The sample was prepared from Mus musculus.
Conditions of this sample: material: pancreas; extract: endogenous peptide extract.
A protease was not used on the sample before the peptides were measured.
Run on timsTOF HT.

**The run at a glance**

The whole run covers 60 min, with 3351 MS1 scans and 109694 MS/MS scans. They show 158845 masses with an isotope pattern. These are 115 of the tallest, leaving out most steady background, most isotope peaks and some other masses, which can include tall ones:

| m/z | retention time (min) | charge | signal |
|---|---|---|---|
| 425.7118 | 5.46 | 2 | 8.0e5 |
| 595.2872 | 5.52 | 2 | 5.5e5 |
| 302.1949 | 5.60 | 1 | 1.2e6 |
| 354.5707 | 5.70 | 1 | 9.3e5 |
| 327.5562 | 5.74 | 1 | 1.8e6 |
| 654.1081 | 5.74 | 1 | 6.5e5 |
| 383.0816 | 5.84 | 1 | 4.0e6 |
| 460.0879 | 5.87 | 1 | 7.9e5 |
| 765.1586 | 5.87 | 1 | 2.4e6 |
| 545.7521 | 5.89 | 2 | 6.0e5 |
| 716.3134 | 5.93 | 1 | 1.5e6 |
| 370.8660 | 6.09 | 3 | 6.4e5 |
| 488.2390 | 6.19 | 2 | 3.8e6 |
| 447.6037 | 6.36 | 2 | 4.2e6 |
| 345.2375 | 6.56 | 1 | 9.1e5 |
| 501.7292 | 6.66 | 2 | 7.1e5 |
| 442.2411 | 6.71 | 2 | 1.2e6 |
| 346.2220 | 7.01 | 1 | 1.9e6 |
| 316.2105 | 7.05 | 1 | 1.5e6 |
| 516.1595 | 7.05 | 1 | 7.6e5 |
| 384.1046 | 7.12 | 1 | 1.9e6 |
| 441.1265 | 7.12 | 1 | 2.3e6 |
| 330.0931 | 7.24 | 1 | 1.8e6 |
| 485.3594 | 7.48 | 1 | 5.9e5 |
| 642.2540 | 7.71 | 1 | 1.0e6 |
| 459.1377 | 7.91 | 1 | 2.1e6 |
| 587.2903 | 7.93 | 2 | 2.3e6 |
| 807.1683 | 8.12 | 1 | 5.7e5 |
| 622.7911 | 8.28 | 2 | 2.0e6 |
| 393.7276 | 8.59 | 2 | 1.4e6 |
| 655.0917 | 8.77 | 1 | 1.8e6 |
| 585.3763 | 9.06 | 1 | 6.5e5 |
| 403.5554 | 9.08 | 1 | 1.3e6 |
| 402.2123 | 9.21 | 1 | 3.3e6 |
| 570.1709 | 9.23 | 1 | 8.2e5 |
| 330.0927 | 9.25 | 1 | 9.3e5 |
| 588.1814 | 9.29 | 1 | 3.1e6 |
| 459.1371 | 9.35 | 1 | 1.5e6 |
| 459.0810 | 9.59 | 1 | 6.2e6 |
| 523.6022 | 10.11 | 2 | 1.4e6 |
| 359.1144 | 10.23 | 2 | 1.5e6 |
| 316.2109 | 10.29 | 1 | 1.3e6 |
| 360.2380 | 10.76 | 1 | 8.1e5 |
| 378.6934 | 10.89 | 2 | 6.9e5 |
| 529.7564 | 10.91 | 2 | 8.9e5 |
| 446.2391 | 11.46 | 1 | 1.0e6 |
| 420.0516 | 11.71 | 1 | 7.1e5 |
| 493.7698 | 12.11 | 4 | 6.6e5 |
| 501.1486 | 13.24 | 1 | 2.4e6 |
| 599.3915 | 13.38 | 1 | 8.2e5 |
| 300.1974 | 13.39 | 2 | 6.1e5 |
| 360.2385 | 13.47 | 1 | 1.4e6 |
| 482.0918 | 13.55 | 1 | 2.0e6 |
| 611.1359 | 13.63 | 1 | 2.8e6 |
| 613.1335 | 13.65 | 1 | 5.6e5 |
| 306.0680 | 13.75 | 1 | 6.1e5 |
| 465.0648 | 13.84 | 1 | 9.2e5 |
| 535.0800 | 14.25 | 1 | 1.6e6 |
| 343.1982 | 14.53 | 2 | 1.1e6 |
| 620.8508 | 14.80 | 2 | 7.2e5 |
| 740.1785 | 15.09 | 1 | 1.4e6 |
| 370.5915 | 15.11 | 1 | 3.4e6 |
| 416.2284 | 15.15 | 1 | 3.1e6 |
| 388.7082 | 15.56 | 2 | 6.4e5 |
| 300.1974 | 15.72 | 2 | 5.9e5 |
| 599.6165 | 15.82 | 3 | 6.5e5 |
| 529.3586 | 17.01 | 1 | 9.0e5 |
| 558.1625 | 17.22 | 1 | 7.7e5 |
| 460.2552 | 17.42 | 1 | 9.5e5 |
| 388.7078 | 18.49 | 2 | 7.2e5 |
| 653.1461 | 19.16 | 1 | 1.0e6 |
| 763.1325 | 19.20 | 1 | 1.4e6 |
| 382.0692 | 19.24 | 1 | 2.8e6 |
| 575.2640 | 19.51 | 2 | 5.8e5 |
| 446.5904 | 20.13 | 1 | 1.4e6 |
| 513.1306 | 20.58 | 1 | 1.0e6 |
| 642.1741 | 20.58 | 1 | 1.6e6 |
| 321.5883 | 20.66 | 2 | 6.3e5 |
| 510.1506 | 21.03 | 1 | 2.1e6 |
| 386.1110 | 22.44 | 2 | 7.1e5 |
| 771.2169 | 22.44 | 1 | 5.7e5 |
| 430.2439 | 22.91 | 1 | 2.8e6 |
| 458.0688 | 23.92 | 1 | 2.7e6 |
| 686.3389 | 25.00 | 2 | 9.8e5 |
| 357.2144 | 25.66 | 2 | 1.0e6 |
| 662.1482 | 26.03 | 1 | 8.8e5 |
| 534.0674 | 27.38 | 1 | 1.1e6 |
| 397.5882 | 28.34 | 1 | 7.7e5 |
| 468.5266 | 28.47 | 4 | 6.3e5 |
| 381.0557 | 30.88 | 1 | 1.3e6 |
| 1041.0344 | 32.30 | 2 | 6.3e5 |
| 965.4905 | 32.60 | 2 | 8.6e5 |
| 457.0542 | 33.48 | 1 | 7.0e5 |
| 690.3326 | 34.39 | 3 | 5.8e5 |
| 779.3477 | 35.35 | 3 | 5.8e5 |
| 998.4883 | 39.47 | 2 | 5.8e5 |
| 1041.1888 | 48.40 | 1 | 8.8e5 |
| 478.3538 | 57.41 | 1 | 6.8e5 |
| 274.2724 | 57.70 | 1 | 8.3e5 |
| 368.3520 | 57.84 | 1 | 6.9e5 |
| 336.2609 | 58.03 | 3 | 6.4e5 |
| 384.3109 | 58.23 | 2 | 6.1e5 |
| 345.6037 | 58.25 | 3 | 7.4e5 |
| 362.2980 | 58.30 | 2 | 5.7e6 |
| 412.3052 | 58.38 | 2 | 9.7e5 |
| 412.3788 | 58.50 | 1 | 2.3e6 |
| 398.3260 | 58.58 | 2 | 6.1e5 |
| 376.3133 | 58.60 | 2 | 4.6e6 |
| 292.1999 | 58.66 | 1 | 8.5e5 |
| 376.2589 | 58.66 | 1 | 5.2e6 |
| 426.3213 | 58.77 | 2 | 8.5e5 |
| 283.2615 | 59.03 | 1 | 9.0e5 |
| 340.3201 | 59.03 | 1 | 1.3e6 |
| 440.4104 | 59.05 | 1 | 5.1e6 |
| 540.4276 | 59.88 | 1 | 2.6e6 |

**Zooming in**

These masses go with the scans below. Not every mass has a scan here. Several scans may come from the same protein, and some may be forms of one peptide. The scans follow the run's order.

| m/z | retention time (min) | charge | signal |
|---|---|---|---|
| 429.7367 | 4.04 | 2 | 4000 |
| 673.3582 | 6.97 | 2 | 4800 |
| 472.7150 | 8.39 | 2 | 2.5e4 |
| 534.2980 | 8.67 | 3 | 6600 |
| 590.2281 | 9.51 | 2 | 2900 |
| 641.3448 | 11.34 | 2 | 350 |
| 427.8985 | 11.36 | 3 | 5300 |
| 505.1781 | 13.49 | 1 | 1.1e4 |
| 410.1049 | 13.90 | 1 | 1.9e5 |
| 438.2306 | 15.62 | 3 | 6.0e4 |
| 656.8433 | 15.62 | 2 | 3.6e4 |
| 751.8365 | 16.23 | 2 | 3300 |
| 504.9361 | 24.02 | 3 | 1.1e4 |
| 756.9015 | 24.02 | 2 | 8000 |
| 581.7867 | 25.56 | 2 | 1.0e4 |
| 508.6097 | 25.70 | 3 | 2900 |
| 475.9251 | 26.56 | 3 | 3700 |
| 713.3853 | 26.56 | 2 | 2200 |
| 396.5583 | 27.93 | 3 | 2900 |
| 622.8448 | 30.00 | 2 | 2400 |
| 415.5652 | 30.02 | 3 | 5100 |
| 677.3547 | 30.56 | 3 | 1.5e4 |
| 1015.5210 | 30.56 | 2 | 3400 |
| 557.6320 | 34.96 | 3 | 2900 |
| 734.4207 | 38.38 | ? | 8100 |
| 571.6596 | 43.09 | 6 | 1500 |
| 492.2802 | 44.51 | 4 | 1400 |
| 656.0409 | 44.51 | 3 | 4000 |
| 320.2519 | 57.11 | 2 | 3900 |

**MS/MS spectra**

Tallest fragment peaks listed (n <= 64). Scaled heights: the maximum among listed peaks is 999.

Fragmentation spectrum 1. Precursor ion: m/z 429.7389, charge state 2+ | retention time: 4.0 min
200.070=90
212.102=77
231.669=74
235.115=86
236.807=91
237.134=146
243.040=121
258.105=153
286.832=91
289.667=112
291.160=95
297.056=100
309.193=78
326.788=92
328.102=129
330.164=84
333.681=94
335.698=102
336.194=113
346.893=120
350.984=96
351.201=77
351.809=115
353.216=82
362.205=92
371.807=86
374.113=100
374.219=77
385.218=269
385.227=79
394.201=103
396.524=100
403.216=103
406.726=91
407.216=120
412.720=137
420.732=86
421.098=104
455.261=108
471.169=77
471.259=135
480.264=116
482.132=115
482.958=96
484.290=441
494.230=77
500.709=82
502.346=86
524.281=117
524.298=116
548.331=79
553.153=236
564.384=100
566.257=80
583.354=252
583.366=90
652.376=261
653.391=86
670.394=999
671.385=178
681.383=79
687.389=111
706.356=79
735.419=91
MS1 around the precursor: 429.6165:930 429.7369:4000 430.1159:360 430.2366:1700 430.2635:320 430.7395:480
Proposed peptide: STSVVHTK
P(correct): 98%
Source protein: E3 ubiquitin-protein ligase RNF10 (Rnf10, Q3UIW5)
Peaks accounted for:
y6: 670.394
y4: 484.290
y3: 385.218
y6-H2O: 652.376
y5: 583.354
b3-H2O: 258.105
y6++: 335.698
parent-H2O++: 420.732

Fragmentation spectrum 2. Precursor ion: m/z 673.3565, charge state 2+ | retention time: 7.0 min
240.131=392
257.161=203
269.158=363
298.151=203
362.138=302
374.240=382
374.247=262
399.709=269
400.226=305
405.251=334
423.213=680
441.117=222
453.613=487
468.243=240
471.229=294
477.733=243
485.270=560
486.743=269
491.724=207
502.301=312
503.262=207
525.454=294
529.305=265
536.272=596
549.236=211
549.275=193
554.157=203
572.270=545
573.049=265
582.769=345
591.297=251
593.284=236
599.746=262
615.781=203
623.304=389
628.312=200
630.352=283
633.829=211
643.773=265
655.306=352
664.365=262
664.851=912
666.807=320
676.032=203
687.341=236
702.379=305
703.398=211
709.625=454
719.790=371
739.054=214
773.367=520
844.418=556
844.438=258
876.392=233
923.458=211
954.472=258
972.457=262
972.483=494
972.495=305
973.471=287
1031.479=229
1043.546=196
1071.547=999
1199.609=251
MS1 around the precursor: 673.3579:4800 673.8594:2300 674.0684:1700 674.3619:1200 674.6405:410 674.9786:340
Proposed peptide: RISATDEAQVQK
P(correct): 99%
Source protein: Carboxypeptidase A1 (Cpa1, Q7TPZ8)
Peaks accounted for:
b10: 1071.547
parent-NH3++: 664.851
b10++: 536.272
y4-NH3: 485.270
b8: 844.418
b9: 972.483
y3: 374.240
y4: 502.301
y6: 702.379
b9++: 486.743
b5: 529.305
parent-H2O++: 664.365
y9-NH3: 972.457
b9-H2O: 954.472
b11-H2O++: 591.297
b11: 1199.609
b9-H2O++: 477.733
y2-H2O: 257.161
a10: 1043.546

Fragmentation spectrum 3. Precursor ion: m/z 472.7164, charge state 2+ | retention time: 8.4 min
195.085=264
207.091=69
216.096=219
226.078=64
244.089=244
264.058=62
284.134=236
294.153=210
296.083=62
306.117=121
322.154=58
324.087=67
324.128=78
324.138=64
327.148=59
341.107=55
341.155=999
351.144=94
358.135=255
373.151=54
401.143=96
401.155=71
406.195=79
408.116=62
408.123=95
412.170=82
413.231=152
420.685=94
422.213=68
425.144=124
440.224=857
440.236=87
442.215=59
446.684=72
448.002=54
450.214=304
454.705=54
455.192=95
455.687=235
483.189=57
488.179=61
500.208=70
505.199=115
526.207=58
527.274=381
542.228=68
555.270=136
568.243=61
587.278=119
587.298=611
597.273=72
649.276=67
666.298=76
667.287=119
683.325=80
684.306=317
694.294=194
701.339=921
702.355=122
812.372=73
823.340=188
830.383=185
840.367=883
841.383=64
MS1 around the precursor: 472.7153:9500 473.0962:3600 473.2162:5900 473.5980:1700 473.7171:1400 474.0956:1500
Proposed peptide: NENFVGHQ
P(correct): 99%
Source protein: Carboxypeptidase A1 (Cpa1, Q7TPZ8)
Peaks accounted for:
y3: 341.155
y6: 701.339
y4: 440.224
y5: 587.298
y6-NH3: 684.306
int GH: 195.085
b3: 358.135
b2: 244.089
y2: 284.134
a2: 216.096
y5++: 294.153
y7: 830.383
b4: 505.199
y3-NH3: 324.128
y7-H2O: 812.372
y4-H2O: 422.213
b4-NH3: 488.179
b3-NH3: 341.107

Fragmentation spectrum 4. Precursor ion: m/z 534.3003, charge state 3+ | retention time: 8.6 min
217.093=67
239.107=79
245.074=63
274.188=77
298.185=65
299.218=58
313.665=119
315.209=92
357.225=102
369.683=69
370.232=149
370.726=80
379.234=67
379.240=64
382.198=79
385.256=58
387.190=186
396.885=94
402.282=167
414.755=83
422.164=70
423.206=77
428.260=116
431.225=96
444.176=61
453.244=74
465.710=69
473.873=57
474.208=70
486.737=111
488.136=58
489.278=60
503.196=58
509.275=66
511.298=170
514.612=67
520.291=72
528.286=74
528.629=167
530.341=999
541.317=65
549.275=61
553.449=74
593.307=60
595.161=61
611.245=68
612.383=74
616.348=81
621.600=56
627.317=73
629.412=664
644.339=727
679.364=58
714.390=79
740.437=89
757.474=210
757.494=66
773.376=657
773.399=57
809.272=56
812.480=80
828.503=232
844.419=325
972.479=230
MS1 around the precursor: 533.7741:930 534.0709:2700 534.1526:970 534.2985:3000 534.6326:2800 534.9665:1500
Against scan 2, the neutral mass is about 255.18 Da heavier. Recurring here: that scan's b8, b9 and b9++. Shifted by that mass: scan 2's y3 to 629.412 (y5 here), y4 to 757.474 (y6 here).
Proposed peptide: RISATDEAQVQKVR
P(correct): 99%
Source protein: Carboxypeptidase A1 (Cpa1, Q7TPZ8)
Peaks accounted for:
y4: 530.341
b6: 644.339
y5: 629.412
b7: 773.376
b8: 844.419
y7: 828.503
b9: 972.479
y6: 757.474
b7++: 387.190
b5-H2O: 511.298
y3: 402.282
parent-NH3+++: 528.629
b6-H2O++: 313.665
b4: 428.260
b9++: 486.737
b3: 357.225
y5++: 315.209
y6-NH3: 740.437
y7++: 414.755
y6-NH3++: 370.726
y13-NH3++: 714.390
y2: 274.188
parent-H2O+++: 528.286
y5-NH3: 612.383
b6-NH3: 627.317
y6++: 379.240
int DEAQ: 444.176
y3-NH3: 385.256

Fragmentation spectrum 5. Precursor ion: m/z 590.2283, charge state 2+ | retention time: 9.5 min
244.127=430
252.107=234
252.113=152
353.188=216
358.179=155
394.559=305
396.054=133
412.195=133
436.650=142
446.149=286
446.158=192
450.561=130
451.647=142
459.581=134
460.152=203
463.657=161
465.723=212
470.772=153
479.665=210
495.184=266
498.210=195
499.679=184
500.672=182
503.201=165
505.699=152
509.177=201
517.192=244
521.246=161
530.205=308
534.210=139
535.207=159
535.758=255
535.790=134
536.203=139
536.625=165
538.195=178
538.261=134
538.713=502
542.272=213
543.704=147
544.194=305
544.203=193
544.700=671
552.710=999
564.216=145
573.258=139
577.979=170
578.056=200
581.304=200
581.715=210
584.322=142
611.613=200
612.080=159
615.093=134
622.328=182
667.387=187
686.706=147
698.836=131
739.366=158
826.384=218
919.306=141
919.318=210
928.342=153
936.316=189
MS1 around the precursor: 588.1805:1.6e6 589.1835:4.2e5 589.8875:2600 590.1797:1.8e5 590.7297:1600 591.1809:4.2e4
Proposed peptide: unknown

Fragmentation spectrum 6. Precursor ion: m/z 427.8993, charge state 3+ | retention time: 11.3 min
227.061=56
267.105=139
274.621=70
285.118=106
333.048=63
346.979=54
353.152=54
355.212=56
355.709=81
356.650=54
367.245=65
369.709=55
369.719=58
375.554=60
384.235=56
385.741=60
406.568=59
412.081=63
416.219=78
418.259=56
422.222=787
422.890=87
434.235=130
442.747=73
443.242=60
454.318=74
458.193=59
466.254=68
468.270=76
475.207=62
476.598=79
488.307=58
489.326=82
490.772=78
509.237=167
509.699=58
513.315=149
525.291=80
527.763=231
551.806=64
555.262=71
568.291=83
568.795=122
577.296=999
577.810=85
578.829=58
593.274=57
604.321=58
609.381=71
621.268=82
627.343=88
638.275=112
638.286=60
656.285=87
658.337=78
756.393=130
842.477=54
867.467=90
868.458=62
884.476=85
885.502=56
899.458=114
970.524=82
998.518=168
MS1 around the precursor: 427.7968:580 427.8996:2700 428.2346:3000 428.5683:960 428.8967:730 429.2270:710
Proposed peptide: KVRELEELEH
P(correct): 99%
Source protein: Carboxypeptidase A1 (Cpa1, Q7TPZ8)
Peaks accounted for:
y9++: 577.296
parent-NH3+++: 422.222
y8++: 527.763
y4-H2O: 509.237
b4: 513.315
y2-H2O: 267.105
b7-NH3++: 434.235
y5-H2O: 638.275
y2: 285.118
b7-NH3: 867.467
y5: 656.285
b7: 884.476
y9-H2O++: 568.291
b8-NH3++: 490.772
b7++: 442.747
b5-NH3: 609.381
b3-NH3: 367.245
b6-NH3++: 369.709

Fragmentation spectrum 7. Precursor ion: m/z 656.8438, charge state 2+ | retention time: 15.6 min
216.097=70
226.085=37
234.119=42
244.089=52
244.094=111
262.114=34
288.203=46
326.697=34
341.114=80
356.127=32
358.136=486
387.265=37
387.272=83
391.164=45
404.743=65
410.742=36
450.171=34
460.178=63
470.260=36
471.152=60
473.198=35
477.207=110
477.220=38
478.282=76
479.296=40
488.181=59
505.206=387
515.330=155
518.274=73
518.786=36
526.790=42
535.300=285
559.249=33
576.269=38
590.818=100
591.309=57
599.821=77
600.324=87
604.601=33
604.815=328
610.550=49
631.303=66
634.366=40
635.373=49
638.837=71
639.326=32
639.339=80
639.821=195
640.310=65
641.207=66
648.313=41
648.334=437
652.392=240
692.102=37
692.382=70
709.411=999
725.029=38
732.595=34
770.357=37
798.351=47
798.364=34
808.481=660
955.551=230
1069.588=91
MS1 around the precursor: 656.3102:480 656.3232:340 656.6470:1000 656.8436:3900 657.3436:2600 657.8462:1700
Relative to scan 3, this peptide measures about 368.25 Da heavier. Shared peaks include scan 3's b2, b3 and b4. Shifted by that mass, divided by the ion's charge: scan 3's y2 to 652.392 (y5 here), y3 to 709.411 (y6 here), y4 to 808.481 (y7 here), y5 to 955.551 (y8 here), y5++ to 478.282 (y8++ here).
Proposed peptide: NENFVGHQVLR
P(correct): 99%
Source protein: Carboxypeptidase A1 (Cpa1, Q7TPZ8)
Peaks accounted for:
y6: 709.411
y7: 808.481
b3: 358.136
parent-NH3++: 648.334
b4: 505.206
y9++: 535.300
y5: 652.392
y8: 955.551
y4: 515.330
b2: 244.094
a4: 477.207
y10-H2O++: 590.818
y9: 1069.588
y10++ iso1: 600.324
y3: 387.272
b3-NH3: 341.114
y10++: 599.821
y8++: 478.282
a2: 216.097
y6-NH3: 692.382
y7++: 404.743
b4-NH3: 488.181
y10-NH3++: 591.309
b7: 798.351
y2: 288.203
b7-NH3++: 391.164
y9-NH3++: 526.790
a7: 770.357
b2-H2O: 226.085
y5++: 326.697

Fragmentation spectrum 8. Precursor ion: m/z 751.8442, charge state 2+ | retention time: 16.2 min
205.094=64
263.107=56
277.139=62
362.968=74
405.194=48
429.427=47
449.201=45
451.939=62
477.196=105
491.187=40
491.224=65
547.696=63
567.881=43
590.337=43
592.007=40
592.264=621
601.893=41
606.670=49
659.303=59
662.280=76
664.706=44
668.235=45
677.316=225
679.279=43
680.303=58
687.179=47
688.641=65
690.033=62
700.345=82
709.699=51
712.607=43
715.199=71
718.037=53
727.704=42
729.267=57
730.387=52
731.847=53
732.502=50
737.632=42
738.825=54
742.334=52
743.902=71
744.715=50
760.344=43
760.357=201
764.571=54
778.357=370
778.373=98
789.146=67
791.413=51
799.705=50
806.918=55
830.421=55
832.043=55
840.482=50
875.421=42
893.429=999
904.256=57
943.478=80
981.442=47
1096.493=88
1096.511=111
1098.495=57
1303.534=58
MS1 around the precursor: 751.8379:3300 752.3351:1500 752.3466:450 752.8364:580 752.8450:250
Proposed peptide: QNTFSFWTPSKCG
P(correct): 30%
Source protein: Protein tyrosine phosphatase domain-containing protein 1 (Ptpdc1, Q6NZK8), if the peptide is right
Peaks accounted for:
y6: 592.264
y7: 778.357
b4: 491.224
y7-H2O: 760.344

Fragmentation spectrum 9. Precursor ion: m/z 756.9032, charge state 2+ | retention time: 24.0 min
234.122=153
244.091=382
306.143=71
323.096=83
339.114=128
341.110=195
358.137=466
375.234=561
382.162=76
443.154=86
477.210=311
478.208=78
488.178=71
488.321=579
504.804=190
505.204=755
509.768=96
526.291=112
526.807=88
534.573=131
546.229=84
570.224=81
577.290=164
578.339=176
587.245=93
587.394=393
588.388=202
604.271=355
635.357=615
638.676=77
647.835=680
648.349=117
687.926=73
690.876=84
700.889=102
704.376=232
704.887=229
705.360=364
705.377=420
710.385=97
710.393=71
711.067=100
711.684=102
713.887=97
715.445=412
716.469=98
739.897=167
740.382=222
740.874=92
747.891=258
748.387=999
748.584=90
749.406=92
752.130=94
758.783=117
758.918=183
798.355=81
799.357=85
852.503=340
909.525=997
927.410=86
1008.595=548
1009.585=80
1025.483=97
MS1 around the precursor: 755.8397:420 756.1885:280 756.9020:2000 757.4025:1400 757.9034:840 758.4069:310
Compared with scan 7, this peptide measures about 200.12 Da heavier. Recurring here: that scan's b2, b3, b4 and b7. Shifted by that mass: that scan's y2 to 488.321 (y4 here), y3 to 587.394 (y5 here), y4 to 715.445 (y6 here), y5 to 852.503 (y7 here), y6 to 909.525 (y8 here).
Proposed peptide: NENFVGHQVLRIS
P(correct): 99%
Source protein: Carboxypeptidase A1 (Cpa1, Q7TPZ8)
Peaks accounted for:
parent-NH3++: 748.387
y8: 909.525
b4: 505.204
b11++: 647.835
y11++: 635.357
y4: 488.321
y3: 375.234
y9: 1008.595
b3: 358.137
y6: 715.445
y5: 587.394
b2: 244.091
b5: 604.271
y7: 852.503
a4: 477.210
parent-H2O++: 747.891
b12++: 704.376
b3-NH3: 341.110
y9++: 504.804
y10++: 578.339
b9: 1025.483
b5-NH3: 587.245
y12-H2O++: 690.876
b7: 798.355
b4-NH3: 488.178

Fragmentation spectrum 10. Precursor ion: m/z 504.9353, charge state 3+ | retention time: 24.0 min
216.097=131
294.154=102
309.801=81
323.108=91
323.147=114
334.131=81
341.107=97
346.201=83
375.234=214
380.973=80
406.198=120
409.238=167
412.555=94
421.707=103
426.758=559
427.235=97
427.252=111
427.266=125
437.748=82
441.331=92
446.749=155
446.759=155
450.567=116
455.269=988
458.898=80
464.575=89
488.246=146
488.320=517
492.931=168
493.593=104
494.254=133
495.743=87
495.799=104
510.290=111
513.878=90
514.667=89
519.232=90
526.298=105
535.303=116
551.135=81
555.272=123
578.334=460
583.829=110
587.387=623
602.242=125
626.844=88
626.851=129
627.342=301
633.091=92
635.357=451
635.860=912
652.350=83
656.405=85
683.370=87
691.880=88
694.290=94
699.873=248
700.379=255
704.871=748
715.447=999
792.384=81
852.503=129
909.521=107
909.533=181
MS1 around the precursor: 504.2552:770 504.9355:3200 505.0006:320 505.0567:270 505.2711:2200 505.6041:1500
The same neutral mass as scan 9, at another charge and at about the same time. The peaks in common include that scan's y3, y4, y5, y6, y7, y8, y10++ and y11++.
Proposed peptide: NENFVGHQVLRIS
P(correct): 99%
Source protein: Carboxypeptidase A1 (Cpa1, Q7TPZ8)
Peaks accounted for:
y6: 715.447
y8++: 455.269
y5: 587.387
y7++: 426.758
y4: 488.320
y10++: 578.334
y11++: 635.357
y12++ iso1: 700.379
y12++: 699.873
y3: 375.234
y8-NH3++: 446.749
a2: 216.097
y7: 852.503
int GHQ: 323.147
y8: 909.521
y9-H2O++: 495.799
int VGH: 294.154
b3-NH3: 341.107
y11-NH3++: 626.844

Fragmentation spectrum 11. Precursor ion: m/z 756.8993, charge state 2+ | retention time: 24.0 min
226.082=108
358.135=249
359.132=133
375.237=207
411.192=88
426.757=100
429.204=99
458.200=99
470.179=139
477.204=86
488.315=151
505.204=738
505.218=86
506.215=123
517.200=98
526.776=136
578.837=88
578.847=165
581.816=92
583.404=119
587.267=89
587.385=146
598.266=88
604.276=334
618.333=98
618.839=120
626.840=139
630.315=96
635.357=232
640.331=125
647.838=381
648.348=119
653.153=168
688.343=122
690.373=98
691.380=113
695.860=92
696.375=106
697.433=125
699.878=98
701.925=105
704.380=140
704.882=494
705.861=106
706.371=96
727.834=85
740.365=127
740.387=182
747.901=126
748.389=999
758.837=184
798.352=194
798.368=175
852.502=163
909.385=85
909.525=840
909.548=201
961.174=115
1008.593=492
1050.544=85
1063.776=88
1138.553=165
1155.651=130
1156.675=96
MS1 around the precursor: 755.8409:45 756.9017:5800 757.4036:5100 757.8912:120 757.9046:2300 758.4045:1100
Same neutral mass as scan 10, at another charge and at about the same time. Recurring here: scan 10's y3, y4, y5, y7, y7++, y8, y11++ and y12++.
Proposed peptide: NENFVGHQVLRIS
P(correct): 99%
Source protein: Carboxypeptidase A1 (Cpa1, Q7TPZ8)
Peaks accounted for:
parent-NH3++: 748.389
y8: 909.525
b4: 505.204
y9: 1008.593
b11++: 647.838
b5: 604.276
b3: 358.135
y11++: 635.357
y3: 375.237
b7: 798.352
b10: 1138.553
y7: 852.502
y4: 488.315
y5: 587.385
b12++: 704.380
y11-NH3++: 626.840
y10: 1155.651
parent-H2O++: 747.901
y6-H2O: 697.433
b2-H2O: 226.082
y7++: 426.757
y12++: 699.878
b12-NH3++: 695.860
b8-NH3: 909.385

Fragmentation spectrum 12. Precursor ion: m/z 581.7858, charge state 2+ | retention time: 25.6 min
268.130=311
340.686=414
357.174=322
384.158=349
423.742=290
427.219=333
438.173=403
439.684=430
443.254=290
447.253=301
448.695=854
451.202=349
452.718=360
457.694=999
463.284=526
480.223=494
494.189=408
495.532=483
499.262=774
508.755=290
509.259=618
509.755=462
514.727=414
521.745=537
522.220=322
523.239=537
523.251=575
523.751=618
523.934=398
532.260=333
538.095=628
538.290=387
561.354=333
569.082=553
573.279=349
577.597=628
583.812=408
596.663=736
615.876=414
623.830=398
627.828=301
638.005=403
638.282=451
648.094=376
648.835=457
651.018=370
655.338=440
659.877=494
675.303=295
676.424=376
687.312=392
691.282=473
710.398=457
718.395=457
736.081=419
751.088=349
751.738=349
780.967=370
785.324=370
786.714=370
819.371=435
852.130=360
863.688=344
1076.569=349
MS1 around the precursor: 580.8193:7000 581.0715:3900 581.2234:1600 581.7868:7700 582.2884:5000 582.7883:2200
Proposed peptide: not identified

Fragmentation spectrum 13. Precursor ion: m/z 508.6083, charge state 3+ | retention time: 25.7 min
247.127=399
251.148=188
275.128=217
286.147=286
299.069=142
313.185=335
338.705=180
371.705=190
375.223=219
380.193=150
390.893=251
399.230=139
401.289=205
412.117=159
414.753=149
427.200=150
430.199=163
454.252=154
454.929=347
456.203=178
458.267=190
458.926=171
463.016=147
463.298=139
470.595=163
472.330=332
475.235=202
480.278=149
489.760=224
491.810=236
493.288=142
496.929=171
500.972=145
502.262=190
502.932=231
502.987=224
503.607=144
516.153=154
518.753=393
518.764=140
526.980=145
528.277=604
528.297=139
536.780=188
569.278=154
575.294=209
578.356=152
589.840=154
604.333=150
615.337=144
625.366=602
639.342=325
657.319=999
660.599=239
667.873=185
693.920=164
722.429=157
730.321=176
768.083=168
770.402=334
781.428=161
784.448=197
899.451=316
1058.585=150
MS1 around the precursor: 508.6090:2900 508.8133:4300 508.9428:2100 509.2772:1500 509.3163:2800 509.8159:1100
Proposed peptide: RELEELEHLKLD
P(correct): 99%
Source protein: Carboxypeptidase A1 (Cpa1, Q7TPZ8)
Peaks accounted for:
b5: 657.319
b4: 528.277
y5: 625.366
y2: 247.127
b8++: 518.753
y5++: 313.185
b6: 770.402
b10++: 639.342
b7: 899.451
b2: 286.147
parent-NH3+++: 502.932
y8-H2O++: 489.760
y3: 375.223
b9++: 575.294
int LEH: 380.193
b3: 399.230

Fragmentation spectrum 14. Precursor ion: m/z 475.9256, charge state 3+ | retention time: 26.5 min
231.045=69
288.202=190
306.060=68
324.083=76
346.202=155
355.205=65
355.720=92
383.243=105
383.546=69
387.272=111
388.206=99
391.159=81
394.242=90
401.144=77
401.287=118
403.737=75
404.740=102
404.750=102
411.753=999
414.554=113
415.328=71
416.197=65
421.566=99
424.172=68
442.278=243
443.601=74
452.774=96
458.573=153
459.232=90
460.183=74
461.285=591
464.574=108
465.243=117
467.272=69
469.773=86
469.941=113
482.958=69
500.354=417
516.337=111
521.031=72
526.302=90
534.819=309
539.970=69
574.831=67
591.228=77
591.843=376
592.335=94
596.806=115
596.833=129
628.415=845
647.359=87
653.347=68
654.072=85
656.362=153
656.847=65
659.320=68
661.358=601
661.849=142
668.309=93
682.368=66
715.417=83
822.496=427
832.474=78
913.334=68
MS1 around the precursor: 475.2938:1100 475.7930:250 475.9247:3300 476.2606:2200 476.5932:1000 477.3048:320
Relative to scan 11, the neutral mass is about 87.03 Da lighter. Shifted by that mass, divided by the ion's charge: scan 11's y3 to 288.202 (y2 here), y4 to 401.287 (y3 here), y5 to 500.354 (y4 here), y7++ to 383.243 (y6++ here), y8 to 822.496 (y7 here).
Proposed peptide: NENFVGHQVLRI
P(correct): 99%
Source protein: Carboxypeptidase A1 (Cpa1, Q7TPZ8)
Peaks accounted for:
y7++: 411.753
y5: 628.415
y8++: 461.285
y7: 822.496
y4: 500.354
y10++: 591.843
y9++: 534.819
y2: 288.202
y11++: 656.362
y3: 401.287
y6++: 383.243
y8-NH3++: 452.774
y9-NH3++: 526.302
y11-H2O++: 647.359
int ENF: 391.159

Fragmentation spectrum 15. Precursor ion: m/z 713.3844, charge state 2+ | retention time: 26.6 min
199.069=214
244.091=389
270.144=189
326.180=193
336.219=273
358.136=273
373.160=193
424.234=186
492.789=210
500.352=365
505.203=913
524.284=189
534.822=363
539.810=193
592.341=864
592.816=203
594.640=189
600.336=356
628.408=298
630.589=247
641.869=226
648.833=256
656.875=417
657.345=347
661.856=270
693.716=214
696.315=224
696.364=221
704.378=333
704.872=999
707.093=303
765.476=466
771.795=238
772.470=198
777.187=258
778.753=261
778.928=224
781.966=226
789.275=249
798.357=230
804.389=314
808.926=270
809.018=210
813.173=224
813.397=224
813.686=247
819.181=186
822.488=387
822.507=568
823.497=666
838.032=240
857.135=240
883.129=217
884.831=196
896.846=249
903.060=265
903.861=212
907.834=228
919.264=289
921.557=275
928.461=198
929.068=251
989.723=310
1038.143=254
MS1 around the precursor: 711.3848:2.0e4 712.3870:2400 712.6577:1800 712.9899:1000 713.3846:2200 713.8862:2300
Same neutral mass as scan 14, at another charge and at about the same time. The peaks in common include that scan's y4, y5, y7 and y9++.
Proposed peptide: NENFVGHQVLRI
P(correct): 99%
Source protein: Carboxypeptidase A1 (Cpa1, Q7TPZ8)
Peaks accounted for:
parent-NH3++: 704.872
b4: 505.203
y6: 765.476
b2: 244.091
y7: 822.488
y4: 500.352
y9++: 534.822
parent-H2O++: 704.378
y5: 628.408
y8: 921.557
b3: 358.136
b7: 798.357

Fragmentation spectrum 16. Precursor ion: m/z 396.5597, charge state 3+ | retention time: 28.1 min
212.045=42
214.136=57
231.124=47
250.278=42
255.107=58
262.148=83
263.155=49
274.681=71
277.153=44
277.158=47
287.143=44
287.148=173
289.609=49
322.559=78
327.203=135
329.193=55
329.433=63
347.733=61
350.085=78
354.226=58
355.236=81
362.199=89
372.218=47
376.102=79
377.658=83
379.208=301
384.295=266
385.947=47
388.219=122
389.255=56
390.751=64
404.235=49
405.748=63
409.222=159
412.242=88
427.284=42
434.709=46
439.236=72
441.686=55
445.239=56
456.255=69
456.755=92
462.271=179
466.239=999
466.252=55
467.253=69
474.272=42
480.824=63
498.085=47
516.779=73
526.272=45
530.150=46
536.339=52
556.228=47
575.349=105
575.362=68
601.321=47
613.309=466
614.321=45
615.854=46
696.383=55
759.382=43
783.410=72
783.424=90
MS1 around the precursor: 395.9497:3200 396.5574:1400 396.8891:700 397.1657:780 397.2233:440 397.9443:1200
Proposed peptide: YIKGIFGFRS
P(correct): 99%
Source protein: Signal recognition particle subunit SRP68 (Srp68, Q8BMA6)
Peaks accounted for:
y4: 466.239
y5: 613.309
b4: 462.271
y3: 409.222
b3-NH3: 388.219
b5: 575.349
y2: 262.148
y7: 783.410
y8++: 456.255
b4-NH3: 445.239
b2: 277.153

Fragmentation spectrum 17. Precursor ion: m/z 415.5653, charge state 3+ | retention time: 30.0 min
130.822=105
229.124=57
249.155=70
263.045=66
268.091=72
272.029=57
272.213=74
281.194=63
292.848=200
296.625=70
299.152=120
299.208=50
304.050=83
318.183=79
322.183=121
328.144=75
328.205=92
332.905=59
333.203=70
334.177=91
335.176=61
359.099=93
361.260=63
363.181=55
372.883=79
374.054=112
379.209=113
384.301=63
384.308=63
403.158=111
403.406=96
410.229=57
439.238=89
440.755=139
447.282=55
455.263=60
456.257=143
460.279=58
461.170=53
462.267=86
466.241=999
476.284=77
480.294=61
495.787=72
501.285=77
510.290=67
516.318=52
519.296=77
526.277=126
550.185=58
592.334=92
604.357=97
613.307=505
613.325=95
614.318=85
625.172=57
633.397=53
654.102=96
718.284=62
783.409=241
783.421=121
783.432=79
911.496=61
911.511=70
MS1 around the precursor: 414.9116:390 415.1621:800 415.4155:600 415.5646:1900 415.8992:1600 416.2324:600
Compared with scan 16, this peptide measures about 57.02 Da heavier. The peaks in common include that scan's y4, y5, y7 and y8++. Shifted by that mass: that scan's b2 to 334.177 (b3 here), b4 to 519.296 (b5 here).
Proposed peptide: GYIKGIFGFRS
P(correct): 99%
Source protein: Signal recognition particle subunit SRP68 (Srp68, Q8BMA6)
Peaks accounted for:
y4: 466.241
y5: 613.307
y7: 783.409
y8++: 456.257
b3: 334.177
b4: 462.267
int GIF: 318.183
b5-H2O: 501.285
b5: 519.296
y8: 911.511
b8-NH3++: 410.229
int IKG: 299.208

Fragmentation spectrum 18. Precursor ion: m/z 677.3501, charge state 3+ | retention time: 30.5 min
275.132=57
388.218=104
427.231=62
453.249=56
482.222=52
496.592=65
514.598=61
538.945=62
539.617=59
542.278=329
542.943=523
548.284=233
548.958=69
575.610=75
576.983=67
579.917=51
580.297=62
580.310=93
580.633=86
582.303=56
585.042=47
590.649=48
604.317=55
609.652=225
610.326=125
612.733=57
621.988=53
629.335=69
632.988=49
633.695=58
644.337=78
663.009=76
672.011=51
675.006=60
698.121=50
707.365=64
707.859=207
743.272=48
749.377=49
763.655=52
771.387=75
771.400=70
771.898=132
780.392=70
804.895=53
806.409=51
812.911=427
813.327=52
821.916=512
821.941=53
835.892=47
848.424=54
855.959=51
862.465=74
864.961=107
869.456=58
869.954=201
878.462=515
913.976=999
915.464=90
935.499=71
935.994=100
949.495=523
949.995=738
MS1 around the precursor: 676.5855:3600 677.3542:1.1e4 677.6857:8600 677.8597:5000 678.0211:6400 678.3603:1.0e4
Proposed peptide: MGGTKTQTISLGQGQGPIAAN
P(correct): 85%
Source protein: Dynein axonemal heavy chain 3 (Dnah3, Q8BW94)
Peaks accounted for:
b19++: 913.976
y20++: 949.995
b20++: 949.495
b18++: 878.462
b17++: 821.916
b17-H2O++: 812.911
b18-NH3++: 869.954
y4: 388.218
b18-H2O++: 869.456
y3: 275.132

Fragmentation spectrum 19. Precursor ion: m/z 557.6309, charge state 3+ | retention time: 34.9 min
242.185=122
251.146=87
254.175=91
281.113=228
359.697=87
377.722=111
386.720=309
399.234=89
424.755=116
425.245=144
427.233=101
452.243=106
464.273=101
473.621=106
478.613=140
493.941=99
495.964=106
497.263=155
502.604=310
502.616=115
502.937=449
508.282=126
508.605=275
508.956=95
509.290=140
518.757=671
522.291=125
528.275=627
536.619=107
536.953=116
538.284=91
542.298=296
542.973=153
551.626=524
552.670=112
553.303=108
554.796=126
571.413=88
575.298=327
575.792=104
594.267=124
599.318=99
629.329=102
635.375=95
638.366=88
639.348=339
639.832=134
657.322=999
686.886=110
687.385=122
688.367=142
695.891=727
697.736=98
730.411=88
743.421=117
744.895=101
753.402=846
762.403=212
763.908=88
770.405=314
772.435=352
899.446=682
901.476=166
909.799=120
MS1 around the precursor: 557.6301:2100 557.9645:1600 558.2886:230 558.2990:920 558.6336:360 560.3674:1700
Relative to scan 13, the neutral mass is about 147.07 Da heavier. Shared peaks include that scan's b3, b4, b5, b6, b7, b8++, b9++ and b10++. Moved by the same mass, divided by the ion's charge: scan 13's y3 to 522.291 (y4 here), y5 to 772.435 (y6 here), y5++ to 386.720 (y6++ here).
Proposed peptide: RELEELEHLKLDF
P(correct): 99%
Source protein: Carboxypeptidase A1 (Cpa1, Q7TPZ8)
Peaks accounted for:
b5: 657.322
b12++: 753.402
b11++: 695.891
b7: 899.446
b8++: 518.757
b4: 528.275
parent-H2O+++: 551.626
y6: 772.435
b10++: 639.348
b9++: 575.298
b6: 770.405
y6++: 386.720
y2: 281.113
y7: 901.476
y4: 522.291
int LK: 242.185
b11-H2O++ iso1: 687.385
b11-H2O++: 686.886
a5: 629.329
b12-NH3++: 744.895
y5: 635.375
b3: 399.234

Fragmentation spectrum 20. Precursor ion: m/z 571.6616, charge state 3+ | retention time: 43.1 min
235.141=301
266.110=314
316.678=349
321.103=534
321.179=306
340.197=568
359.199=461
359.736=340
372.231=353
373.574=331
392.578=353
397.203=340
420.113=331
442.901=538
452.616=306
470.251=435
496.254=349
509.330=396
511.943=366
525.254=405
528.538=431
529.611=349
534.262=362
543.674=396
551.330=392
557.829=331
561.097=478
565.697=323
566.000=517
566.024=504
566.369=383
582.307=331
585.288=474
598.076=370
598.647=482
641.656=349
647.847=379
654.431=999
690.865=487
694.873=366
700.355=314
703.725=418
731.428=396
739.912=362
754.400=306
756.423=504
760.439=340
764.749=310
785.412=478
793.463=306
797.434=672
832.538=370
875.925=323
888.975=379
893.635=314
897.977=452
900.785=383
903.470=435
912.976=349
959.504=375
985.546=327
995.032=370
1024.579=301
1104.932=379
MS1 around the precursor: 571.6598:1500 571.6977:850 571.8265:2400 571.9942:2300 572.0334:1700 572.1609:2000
Proposed peptide: no peptide assigned

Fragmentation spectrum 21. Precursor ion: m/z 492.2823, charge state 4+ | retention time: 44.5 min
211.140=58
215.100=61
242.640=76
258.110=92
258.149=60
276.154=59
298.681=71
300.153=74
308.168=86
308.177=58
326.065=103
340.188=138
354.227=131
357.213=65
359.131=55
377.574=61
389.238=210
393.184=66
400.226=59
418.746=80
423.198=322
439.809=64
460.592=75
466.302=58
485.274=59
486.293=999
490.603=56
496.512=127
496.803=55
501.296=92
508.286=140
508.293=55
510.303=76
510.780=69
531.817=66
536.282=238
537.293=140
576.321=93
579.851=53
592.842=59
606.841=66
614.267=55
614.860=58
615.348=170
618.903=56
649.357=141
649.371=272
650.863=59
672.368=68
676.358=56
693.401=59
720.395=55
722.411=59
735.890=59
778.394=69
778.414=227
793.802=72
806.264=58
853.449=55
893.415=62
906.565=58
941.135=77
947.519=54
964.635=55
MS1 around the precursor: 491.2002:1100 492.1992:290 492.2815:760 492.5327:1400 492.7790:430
Proposed peptide: AHVDLIEKLLNYAPLEK
P(correct): 98%
Source protein: DNA-directed RNA polymerases I, II, and III subunit RPABC5 (Polr2l, P62876)
Peaks accounted for:
y4: 486.293
b4: 423.198
b6: 649.371
b5: 536.282
b7: 778.414
y3: 389.238
b11-NH3++: 615.348
a5: 508.286
int PLE: 340.188
b9-H2O++: 501.296
b3: 308.168
b9++: 510.303
y2-H2O: 258.149
y2: 276.154
y11-NH3++: 650.863
b11-H2O++: 614.860
y6: 720.395
y8: 947.519

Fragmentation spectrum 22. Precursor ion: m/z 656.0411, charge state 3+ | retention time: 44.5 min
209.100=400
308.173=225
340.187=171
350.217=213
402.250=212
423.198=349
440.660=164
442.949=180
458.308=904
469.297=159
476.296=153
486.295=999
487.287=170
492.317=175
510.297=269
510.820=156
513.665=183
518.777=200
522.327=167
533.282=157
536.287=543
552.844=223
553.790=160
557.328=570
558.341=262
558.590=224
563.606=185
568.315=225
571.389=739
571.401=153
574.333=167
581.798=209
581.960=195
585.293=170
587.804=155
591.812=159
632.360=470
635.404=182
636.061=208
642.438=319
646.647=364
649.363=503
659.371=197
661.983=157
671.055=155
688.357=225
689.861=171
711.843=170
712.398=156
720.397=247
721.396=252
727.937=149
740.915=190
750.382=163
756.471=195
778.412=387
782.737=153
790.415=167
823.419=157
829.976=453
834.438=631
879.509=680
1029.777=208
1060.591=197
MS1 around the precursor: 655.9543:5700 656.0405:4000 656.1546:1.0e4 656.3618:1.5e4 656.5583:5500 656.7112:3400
The same neutral mass as scan 21, in a different charge state and at about the same time. The peaks in common include that scan's b3, b4, b5, b6, b7, b9++, y4 and y6.
Proposed peptide: AHVDLIEKLLNYAPLEK
P(correct): 99%
Source protein: DNA-directed RNA polymerases I, II, and III subunit RPABC5 (Polr2l, P62876)
Peaks accounted for:
y4: 486.295
y15++: 879.509
y7: 834.438
y5: 557.328
b5: 536.287
b6: 649.363
y16+++: 632.360
y14++: 829.976
b2: 209.100
b7: 778.412
b4: 423.198
b9++: 510.297
y6: 720.397
b3: 308.173
y11++: 659.371
y9: 1060.591
b13++: 740.915
int PLE: 340.187

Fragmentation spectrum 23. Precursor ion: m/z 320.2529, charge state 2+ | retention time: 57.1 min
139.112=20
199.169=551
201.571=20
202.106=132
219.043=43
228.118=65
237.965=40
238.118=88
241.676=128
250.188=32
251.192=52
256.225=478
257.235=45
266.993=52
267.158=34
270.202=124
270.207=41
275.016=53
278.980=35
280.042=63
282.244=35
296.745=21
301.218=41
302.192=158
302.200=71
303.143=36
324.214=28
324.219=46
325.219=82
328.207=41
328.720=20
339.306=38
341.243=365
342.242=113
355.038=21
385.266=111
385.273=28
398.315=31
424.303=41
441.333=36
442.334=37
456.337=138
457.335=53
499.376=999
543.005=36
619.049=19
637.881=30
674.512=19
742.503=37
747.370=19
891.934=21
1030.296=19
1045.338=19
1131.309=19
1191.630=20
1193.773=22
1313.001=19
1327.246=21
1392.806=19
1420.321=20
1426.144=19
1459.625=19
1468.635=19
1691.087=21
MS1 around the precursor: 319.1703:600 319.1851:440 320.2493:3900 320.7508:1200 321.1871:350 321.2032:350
Proposed peptide: none found

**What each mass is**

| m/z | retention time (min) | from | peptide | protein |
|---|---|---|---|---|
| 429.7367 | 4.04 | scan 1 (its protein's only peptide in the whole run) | STSVVHTK | Rnf10 (rests on one peptide) |
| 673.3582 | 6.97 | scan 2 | RISATDEAQVQK | Cpa1 |
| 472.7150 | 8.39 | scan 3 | NENFVGHQ | Cpa1 |
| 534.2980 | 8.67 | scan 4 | RISATDEAQVQKVR | Cpa1 |
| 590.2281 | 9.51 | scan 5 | not assigned | - |
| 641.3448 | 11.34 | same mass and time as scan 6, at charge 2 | KVRELEELEH | Cpa1 |
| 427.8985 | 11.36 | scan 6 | KVRELEELEH | Cpa1 |
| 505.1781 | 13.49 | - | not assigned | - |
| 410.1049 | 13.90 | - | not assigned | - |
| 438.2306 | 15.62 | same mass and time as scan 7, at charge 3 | NENFVGHQVLR | Cpa1 |
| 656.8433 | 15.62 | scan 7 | NENFVGHQVLR | Cpa1 |
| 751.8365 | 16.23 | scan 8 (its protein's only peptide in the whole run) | QNTFSFWTPSKCG (only a guess) | Ptpdc1, if the peptide is right (rests on one peptide) |
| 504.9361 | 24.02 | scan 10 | NENFVGHQVLRIS | Cpa1 |
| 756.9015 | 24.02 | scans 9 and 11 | NENFVGHQVLRIS | Cpa1 |
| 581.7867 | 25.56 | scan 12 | not assigned | - |
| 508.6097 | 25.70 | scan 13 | RELEELEHLKLD | Cpa1 |
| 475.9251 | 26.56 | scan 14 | NENFVGHQVLRI | Cpa1 |
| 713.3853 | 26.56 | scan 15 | NENFVGHQVLRI | Cpa1 |
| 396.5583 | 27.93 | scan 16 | YIKGIFGFRS | Srp68 |
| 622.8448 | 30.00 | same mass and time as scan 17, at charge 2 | GYIKGIFGFRS | Srp68 |
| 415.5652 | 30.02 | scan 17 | GYIKGIFGFRS | Srp68 |
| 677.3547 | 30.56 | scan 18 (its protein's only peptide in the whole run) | MGGTKTQTISLGQGQGPIAAN | Dnah3 (rests on one peptide) |
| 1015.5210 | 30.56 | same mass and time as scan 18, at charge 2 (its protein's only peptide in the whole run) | MGGTKTQTISLGQGQGPIAAN | Dnah3 (rests on one peptide) |
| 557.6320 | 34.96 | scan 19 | RELEELEHLKLDF | Cpa1 |
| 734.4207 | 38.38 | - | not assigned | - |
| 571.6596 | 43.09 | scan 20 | not assigned | - |
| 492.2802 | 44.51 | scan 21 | AHVDLIEKLLNYAPLEK | Polr2l |
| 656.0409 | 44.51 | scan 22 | AHVDLIEKLLNYAPLEK | Polr2l |
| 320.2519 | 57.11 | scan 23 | not assigned | - |

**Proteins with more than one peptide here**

- Scans 2, 3, 4, 6, 7, 9, 10, 11, 13, 14, 15 and 19: 9 peptides of Carboxypeptidase A1 (Cpa1, Q7TPZ8). These scans cover residues 17-52 of its 419 residues.
- Scans 16 and 17: 2 peptides of Signal recognition particle subunit SRP68 (Srp68, Q8BMA6). These scans cover residues 615-625 of its 625 residues.